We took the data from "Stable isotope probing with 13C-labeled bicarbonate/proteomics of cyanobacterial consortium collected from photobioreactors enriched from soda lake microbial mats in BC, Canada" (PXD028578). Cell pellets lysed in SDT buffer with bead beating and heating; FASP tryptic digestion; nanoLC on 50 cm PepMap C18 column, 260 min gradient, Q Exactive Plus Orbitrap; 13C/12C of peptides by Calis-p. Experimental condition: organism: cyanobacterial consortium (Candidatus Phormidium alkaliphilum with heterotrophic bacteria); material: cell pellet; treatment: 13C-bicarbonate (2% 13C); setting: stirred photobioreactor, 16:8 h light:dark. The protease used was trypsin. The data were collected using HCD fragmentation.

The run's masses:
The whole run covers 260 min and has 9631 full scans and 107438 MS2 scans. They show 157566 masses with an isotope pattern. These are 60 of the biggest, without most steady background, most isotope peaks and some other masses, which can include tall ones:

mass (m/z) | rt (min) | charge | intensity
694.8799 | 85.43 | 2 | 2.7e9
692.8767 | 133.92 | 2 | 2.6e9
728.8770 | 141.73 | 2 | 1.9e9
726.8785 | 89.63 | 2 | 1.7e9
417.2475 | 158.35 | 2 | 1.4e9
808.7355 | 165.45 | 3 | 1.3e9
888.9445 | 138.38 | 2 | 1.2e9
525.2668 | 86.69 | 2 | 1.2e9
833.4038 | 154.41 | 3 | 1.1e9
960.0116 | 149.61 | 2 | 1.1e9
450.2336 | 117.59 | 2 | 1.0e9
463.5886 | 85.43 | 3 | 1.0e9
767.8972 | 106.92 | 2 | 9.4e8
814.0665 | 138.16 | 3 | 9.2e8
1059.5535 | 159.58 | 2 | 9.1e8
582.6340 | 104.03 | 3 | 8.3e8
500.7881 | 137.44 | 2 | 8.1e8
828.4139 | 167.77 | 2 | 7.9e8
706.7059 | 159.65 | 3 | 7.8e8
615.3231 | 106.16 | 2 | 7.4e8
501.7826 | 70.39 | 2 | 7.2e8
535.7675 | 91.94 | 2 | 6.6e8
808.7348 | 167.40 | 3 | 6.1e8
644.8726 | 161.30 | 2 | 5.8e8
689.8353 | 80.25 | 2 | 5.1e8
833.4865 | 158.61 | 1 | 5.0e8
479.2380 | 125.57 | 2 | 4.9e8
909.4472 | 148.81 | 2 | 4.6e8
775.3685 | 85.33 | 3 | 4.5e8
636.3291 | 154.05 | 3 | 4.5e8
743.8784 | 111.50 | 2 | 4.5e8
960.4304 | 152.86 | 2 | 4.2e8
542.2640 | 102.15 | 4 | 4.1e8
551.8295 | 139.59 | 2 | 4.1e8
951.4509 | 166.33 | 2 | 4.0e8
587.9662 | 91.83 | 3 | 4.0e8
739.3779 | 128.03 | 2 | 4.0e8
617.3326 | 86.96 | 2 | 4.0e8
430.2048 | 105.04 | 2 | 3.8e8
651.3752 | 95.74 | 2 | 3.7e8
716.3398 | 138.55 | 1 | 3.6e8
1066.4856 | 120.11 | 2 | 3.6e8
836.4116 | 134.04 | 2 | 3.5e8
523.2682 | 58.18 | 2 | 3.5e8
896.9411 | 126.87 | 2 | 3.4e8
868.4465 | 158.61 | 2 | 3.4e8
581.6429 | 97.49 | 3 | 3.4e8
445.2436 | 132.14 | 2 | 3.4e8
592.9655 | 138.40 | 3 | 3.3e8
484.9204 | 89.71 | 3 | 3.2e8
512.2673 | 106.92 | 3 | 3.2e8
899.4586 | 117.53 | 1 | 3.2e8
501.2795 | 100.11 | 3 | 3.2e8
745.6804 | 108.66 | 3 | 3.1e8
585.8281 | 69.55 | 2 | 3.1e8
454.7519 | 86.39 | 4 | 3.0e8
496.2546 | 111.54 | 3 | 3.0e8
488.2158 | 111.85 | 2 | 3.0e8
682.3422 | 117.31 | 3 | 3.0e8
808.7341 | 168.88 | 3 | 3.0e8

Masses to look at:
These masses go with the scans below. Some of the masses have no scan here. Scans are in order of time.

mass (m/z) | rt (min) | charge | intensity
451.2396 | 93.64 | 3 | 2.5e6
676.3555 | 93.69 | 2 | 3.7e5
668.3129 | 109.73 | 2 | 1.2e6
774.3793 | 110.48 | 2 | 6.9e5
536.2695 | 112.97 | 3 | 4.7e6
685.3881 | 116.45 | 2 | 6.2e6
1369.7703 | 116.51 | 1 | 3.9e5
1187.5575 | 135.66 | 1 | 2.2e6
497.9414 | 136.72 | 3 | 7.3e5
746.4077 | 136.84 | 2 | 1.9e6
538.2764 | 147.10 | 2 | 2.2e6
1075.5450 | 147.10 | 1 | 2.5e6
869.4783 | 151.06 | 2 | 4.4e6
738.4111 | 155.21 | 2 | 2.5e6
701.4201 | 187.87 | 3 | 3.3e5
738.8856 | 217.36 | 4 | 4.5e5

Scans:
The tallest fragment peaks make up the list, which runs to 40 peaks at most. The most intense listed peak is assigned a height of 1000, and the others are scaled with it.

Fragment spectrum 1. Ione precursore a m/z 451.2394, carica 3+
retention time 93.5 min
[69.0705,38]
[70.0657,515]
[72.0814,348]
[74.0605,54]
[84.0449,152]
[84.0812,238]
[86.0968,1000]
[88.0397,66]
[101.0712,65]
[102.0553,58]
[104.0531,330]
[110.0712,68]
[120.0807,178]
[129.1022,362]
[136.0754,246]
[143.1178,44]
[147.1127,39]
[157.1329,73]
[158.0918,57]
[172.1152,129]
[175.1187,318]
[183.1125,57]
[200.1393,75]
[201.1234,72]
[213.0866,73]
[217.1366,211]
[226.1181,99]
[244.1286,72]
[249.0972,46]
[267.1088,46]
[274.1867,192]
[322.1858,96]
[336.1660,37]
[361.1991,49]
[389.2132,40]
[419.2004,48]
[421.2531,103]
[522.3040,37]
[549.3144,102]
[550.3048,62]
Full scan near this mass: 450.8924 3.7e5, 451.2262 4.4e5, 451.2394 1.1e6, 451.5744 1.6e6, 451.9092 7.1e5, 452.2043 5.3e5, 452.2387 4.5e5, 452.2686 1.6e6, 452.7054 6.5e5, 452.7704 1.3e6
Peak annotations:
  175.1187 y1
  322.1858 y2
  421.2531 y3
  549.3144 y4
  389.2132 y6(2+)
  158.0918 y1-NH3
  217.1366 a2
  244.1286 int. DK
  72.0814 immonium V
  84.0449 immonium E-H2O
  84.0812 immonium K-NH3
  86.0968 immonium L/I
  88.0397 immonium D
  101.0712 immonium Q
  102.0553 immonium E
  104.0531 immonium M
  120.0807 immonium F
Candidates:
- MLDKSEVQVFR	very high

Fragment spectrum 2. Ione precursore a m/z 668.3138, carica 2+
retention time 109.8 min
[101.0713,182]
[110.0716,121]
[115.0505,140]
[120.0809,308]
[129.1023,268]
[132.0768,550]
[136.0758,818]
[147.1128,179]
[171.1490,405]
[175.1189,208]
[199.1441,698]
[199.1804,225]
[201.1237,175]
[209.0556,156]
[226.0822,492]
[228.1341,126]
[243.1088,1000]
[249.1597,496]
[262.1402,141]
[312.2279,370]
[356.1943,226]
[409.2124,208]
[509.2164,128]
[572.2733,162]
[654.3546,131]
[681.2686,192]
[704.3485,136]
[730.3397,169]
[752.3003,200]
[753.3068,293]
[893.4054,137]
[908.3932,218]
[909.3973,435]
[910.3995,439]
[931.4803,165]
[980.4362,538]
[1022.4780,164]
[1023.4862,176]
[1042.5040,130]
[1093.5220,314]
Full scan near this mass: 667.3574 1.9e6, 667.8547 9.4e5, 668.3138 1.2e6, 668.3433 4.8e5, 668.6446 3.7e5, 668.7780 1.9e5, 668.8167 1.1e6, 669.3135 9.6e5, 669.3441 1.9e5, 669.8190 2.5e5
Peak annotations:
  147.1128 y1
  262.1402 y2
  409.2124 y3
  572.2733 y4
  730.3397 y6
  893.4054 y7
  980.4362 y8
  1093.5220 y9
  243.1088 b2
  356.1943 b3
  129.1023 y1-H2O
  226.0822 b2-NH3
  910.3995 b8-NH3
  201.1237 int. IS
  101.0713 immonium Q
  120.0809 immonium F
  136.0758 immonium Y
Candidates:
- NQISYSAYFDK	very high

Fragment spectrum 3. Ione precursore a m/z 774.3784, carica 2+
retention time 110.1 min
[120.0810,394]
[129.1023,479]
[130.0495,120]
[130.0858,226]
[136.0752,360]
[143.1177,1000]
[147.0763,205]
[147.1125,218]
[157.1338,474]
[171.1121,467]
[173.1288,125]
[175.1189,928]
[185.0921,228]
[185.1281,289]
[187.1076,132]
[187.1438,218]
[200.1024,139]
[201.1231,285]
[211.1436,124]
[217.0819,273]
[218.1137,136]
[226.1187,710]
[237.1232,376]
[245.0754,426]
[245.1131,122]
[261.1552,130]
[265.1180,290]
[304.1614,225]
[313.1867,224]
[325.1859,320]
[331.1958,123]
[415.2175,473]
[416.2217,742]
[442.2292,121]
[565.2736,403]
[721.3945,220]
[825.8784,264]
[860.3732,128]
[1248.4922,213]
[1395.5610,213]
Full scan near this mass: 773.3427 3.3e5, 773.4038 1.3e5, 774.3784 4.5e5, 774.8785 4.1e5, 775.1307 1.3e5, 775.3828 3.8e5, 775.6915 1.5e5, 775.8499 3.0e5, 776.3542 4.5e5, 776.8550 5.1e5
Peak annotations: none made
Candidates: no reliable match

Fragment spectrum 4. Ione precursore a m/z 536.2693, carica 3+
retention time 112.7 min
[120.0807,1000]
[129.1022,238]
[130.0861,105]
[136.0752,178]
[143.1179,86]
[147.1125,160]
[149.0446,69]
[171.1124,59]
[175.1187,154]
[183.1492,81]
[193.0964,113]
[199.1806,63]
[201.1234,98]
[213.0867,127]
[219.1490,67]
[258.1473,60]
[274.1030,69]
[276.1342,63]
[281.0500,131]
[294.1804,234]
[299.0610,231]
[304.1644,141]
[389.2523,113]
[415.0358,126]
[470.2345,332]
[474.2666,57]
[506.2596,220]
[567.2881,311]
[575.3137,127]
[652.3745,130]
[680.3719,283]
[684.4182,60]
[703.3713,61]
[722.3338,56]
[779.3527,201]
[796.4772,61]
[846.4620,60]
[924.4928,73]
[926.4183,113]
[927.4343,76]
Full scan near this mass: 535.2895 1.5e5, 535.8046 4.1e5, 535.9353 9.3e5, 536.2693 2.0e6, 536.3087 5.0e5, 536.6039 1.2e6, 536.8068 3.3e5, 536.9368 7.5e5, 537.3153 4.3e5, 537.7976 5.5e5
Peak annotations:
  147.1125 y1
  294.1804 y2
  506.2596 y4
  722.3338 y6
  779.3527 y7
  926.4183 y8
  470.2345 b4
  567.2881 b5
  680.3719 b6
  129.1022 y1-H2O
  130.0861 y1-NH3
  652.3745 a6
  213.0867 int. PD
  274.1030 int. GSE
  120.0807 immonium F
Candidates:
- TRPDPLFGSEPDFK via the M+1 peak	very high

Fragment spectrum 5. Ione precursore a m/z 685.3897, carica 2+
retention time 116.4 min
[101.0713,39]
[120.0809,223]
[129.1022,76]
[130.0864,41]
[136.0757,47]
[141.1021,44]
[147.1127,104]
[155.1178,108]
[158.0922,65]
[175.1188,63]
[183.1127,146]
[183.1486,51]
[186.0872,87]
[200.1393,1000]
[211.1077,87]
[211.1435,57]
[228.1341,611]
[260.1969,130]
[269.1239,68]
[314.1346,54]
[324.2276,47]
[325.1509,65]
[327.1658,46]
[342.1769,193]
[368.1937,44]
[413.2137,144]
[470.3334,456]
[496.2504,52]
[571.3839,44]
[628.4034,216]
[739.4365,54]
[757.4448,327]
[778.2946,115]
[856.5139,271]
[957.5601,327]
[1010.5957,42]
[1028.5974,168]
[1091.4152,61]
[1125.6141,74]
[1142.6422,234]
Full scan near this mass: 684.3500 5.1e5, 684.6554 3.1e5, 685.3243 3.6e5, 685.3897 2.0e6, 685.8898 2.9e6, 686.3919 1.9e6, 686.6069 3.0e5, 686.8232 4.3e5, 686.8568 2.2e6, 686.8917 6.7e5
Peak annotations:
  147.1127 y1
  260.1969 y2
  470.3334 y4
  571.3839 y5
  628.4034 y6
  757.4448 y7
  856.5139 y8
  957.5601 y9
  1028.5974 y10
  1142.6422 y11
  228.1341 b2
  342.1769 b3
  413.2137 b4
  129.1022 y1-H2O
  130.0864 y1-NH3
  739.4365 y7-H2O
  1010.5957 y10-H2O
  1125.6141 y11-NH3
  211.1077 b2-NH3
  325.1509 b3-NH3
  496.2504 b5-H2O
  200.1393 a2
  158.0922 int. NA-CO
  183.1486 int. PI-CO
  186.0872 int. NA
  211.1435 int. PI
  324.2276 int. PIL
Candidates:
- NLNATVEGTPILK	very high

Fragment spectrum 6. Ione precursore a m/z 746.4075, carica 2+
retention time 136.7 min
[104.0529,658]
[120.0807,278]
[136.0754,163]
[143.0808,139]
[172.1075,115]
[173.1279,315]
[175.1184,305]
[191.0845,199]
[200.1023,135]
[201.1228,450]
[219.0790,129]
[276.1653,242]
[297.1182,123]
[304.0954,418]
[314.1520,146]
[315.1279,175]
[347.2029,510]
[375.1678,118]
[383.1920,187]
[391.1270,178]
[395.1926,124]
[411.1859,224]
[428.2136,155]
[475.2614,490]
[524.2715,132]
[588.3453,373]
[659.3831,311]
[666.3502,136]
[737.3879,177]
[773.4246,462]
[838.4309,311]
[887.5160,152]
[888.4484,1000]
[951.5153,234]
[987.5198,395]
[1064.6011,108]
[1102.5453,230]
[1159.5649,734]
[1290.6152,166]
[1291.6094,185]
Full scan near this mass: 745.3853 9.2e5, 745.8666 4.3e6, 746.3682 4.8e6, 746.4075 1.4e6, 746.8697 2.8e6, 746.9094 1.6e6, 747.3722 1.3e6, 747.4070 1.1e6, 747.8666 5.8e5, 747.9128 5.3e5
Peak annotations:
  395.1926 y3
  666.3502 y6
  737.3879 y7
  838.4309 y8
  951.5153 y9
  1064.6011 y10
  200.1023 b2
  315.1279 b3
  428.2136 b4
  887.5160 y9-CH4SO
  297.1182 b3-H2O
  411.1859 b4-NH3
  524.2715 b5-NH3
  172.1075 a2
  104.0529 immonium M
Candidates:
- QADLLITAGTITM[+15.9949]K	high
- QADLIITAGTITM[+15.9949]K	very low
The I/L forms fit the peaks equally well.

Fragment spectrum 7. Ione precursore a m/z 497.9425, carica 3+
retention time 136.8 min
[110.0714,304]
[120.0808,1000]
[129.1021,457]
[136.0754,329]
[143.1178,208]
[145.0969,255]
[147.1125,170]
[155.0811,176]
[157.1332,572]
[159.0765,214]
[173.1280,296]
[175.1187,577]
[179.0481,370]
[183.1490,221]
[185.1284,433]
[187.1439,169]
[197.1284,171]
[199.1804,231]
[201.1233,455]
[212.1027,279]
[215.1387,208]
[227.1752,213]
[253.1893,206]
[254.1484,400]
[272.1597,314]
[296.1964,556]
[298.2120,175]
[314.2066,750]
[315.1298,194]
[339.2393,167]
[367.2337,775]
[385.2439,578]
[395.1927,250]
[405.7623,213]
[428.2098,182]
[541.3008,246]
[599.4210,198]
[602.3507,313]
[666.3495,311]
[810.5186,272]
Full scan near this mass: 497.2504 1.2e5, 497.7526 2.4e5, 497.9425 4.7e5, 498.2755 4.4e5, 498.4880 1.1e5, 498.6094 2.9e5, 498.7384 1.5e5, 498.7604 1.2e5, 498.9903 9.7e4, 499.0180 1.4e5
The same neutral mass as scan 6, at another charge and at about the same time. The peaks in common include that scan's b3, b4, y3 and y6.
Peak annotations:
  147.1125 y1
  395.1927 y3
  666.3495 y6
  315.1298 b3
  428.2098 b4
  541.3008 b5
  129.1021 y1-H2O
  602.3507 y6-CH4SO
Candidates:
- QADLLITAGTITM[+15.9949]K	moderate
- QADLIITAGTITM[+15.9949]K	very low
The I/L forms fit the peaks equally well.

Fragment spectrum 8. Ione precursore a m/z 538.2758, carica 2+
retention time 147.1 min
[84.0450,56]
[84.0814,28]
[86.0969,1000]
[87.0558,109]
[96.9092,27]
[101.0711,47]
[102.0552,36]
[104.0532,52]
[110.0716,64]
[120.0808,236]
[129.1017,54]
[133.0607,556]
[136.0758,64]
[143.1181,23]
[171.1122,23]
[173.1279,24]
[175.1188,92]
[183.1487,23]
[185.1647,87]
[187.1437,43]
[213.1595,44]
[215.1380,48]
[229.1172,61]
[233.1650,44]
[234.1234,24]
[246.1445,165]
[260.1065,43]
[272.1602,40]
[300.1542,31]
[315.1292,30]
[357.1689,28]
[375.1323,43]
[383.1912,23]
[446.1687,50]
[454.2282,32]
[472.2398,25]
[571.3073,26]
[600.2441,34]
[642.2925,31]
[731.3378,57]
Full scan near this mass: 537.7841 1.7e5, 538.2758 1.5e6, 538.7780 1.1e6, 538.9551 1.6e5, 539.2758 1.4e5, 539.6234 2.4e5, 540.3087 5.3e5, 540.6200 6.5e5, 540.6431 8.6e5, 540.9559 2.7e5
Peak annotations:
  133.0607 y1
  246.1445 y2
  260.1065 b2
  375.1323 b3
  446.1687 b4
  731.3378 b7
  229.1172 y2-NH3
  642.2925 b6-H2O
  143.1181 int. AV-CO
  171.1122 int. AV
  185.1647 int. VI-CO
  187.1437 int. IT-CO
  213.1595 int. VI
  215.1380 int. IT
  272.1602 int. TAV
  300.1542 int. DAI
  315.1292 int. QDA
  84.0450 immonium Q-NH3
  86.0969 immonium L/I
  87.0558 immonium N
  101.0711 immonium Q
  104.0532 immonium M
Candidates:
- MQDAITAVIN	very high

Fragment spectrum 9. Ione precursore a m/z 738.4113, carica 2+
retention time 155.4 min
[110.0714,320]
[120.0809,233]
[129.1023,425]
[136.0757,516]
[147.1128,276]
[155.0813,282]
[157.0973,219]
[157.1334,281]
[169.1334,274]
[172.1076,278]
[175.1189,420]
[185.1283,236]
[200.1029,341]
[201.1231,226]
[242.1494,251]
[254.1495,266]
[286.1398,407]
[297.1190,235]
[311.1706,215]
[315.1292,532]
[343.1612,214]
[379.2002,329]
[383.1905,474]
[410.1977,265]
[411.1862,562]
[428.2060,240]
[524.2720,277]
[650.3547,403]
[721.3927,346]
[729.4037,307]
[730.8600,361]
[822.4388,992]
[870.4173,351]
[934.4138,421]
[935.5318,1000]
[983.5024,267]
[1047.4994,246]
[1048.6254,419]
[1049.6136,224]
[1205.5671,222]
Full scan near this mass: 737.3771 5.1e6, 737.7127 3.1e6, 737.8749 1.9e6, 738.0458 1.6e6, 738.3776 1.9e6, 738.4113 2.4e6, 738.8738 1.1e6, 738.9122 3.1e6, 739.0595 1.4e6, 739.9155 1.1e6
Relative to scan 6, this peptide measures about 15.99 Da lighter. Recurring here: that scan's b2 and b3. Moved by the same mass: that scan's y3 to 379.2002, y6 to 650.3547, y7 to 721.3927, y8 to 822.4388, y9 to 935.5318.
Peak annotations:
  147.1128 y1
  379.2002 y3
  650.3547 y6
  721.3927 y7
  822.4388 y8
  935.5318 y9
  200.1029 b2
  315.1292 b3
  129.1023 y1-H2O
  297.1190 b3-H2O
  410.1977 b4-H2O
  411.1862 b4-NH3
  524.2720 b5-NH3
  172.1076 a2
  729.4037 prec-H2O(2+)
Candidates:
- QADLLITAGTITMK	high
- QADLIITAGTITMK	very low
The I/L forms fit the peaks equally well.

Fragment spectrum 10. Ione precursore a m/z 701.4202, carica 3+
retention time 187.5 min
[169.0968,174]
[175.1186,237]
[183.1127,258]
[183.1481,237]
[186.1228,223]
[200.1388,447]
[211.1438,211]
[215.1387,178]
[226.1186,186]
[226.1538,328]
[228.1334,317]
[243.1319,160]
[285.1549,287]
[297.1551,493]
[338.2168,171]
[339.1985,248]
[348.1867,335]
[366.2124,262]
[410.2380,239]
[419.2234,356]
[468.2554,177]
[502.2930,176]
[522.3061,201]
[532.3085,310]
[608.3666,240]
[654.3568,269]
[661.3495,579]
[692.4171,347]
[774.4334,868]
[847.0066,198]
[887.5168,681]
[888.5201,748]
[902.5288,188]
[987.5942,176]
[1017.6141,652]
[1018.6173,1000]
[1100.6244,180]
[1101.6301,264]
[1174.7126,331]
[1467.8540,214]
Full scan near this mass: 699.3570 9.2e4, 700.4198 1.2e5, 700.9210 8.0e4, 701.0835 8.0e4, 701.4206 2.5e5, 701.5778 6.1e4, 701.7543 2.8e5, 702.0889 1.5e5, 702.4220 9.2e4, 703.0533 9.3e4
Peak annotations: none made
Candidates: no peptide assigned

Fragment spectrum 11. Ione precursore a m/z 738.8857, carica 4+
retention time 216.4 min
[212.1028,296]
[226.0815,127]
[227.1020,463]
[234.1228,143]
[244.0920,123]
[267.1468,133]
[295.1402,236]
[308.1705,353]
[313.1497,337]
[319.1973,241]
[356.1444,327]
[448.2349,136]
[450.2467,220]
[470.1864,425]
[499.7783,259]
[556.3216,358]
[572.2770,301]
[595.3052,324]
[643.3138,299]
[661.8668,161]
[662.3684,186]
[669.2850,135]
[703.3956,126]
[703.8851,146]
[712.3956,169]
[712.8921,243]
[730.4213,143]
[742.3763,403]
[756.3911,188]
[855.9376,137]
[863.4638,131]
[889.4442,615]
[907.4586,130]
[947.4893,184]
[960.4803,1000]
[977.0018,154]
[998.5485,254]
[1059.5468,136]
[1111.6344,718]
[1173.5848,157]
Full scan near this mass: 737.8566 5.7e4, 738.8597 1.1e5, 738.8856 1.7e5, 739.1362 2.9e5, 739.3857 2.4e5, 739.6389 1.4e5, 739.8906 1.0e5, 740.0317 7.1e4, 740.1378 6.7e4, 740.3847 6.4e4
Peak annotations:
  319.1973 y3
  448.2349 y4
  595.3052 y5
  742.3763 y6
  889.4442 y7
  960.4803 y8
  1059.5468 y9
  1173.5848 y10
  308.1705 b3
  450.2467 b9(2+)
  998.5485 b10
  499.7783 b10(2+)
  1111.6344 b11
  556.3216 b11(2+)
  661.8668 b13(2+)
  712.3956 b14(2+)
  643.3138 y11-NH3(2+)
  703.3956 b14-H2O(2+)
  703.8851 b14-NH3(2+)
  212.1028 int. PN
  226.0815 int. EN-H2O
  227.1020 int. PE
  244.0920 int. EN
  295.1402 int. PNT-H2O
  313.1497 int. PNT
  356.1444 int. PEE
  470.1864 int. PEEN
  662.3684 b13(2+) 13C
  712.8921 b14(2+) 13C
Candidates:
- GHILNLGHGVLPNTPEENVAFFFETAK via the M+1 peak	high

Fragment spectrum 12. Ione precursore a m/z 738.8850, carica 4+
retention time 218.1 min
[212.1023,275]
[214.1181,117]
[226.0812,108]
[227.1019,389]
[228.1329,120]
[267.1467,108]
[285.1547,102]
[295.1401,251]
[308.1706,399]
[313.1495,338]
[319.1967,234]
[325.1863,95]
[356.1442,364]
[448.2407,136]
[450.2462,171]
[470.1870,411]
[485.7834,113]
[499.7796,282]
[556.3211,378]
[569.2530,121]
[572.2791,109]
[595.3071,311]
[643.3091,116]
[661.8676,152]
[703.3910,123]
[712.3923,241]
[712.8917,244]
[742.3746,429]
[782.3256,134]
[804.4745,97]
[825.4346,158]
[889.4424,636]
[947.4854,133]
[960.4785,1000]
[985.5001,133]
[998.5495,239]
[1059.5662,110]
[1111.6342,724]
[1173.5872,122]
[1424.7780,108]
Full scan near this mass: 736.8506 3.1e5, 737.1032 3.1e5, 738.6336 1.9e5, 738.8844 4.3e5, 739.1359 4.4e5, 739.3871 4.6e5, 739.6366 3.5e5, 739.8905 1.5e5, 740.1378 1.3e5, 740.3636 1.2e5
Peak annotations:
  319.1967 y3
  448.2407 y4
  595.3071 y5
  742.3746 y6
  889.4424 y7
  960.4785 y8
  1173.5872 y10
  308.1706 b3
  450.2462 b9(2+)
  998.5495 b10
  499.7796 b10(2+)
  1111.6342 b11
  556.3211 b11(2+)
  661.8676 b13(2+)
  712.3923 b14(2+)
  825.4346 b16(2+)
  643.3091 y11-NH3(2+)
  703.3910 b14-H2O(2+)
  212.1023 int. PN
  214.1181 int. NV
  227.1019 int. PE
  228.1329 int. LN
  285.1547 int. NLG
  295.1401 int. PNT-H2O
  313.1495 int. PNT
  325.1863 int. LPN
  356.1442 int. PEE
  470.1870 int. PEEN
  569.2530 int. PEENV
  712.8917 b14(2+) 13C
Candidates:
- GHILNLGHGVLPNTPEENVAFFFETAK via the M+1 peak	very high

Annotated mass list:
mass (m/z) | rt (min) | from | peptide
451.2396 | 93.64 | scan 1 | MLDKSEVQVFR
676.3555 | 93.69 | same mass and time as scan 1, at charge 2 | MLDKSEVQVFR
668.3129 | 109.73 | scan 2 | NQISYSAYFDK
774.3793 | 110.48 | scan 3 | unknown
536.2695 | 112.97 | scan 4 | TRPDPLFGSEPDFK via the M+1 peak
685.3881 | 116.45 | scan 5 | NLNATVEGTPILK
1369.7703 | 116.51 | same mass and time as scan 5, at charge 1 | NLNATVEGTPILK
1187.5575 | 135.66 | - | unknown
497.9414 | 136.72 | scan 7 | QADLLITAGTITM[+15.9949]K (I or L uncertain)
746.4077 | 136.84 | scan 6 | QADLLITAGTITM[+15.9949]K
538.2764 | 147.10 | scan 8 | MQDAITAVIN
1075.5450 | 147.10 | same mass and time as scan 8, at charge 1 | MQDAITAVIN
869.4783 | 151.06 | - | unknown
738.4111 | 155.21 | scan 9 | QADLLITAGTITMK
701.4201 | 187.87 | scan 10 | unknown
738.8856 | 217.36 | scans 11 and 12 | GHILNLGHGVLPNTPEENVAFFFETAK via the M+1 peak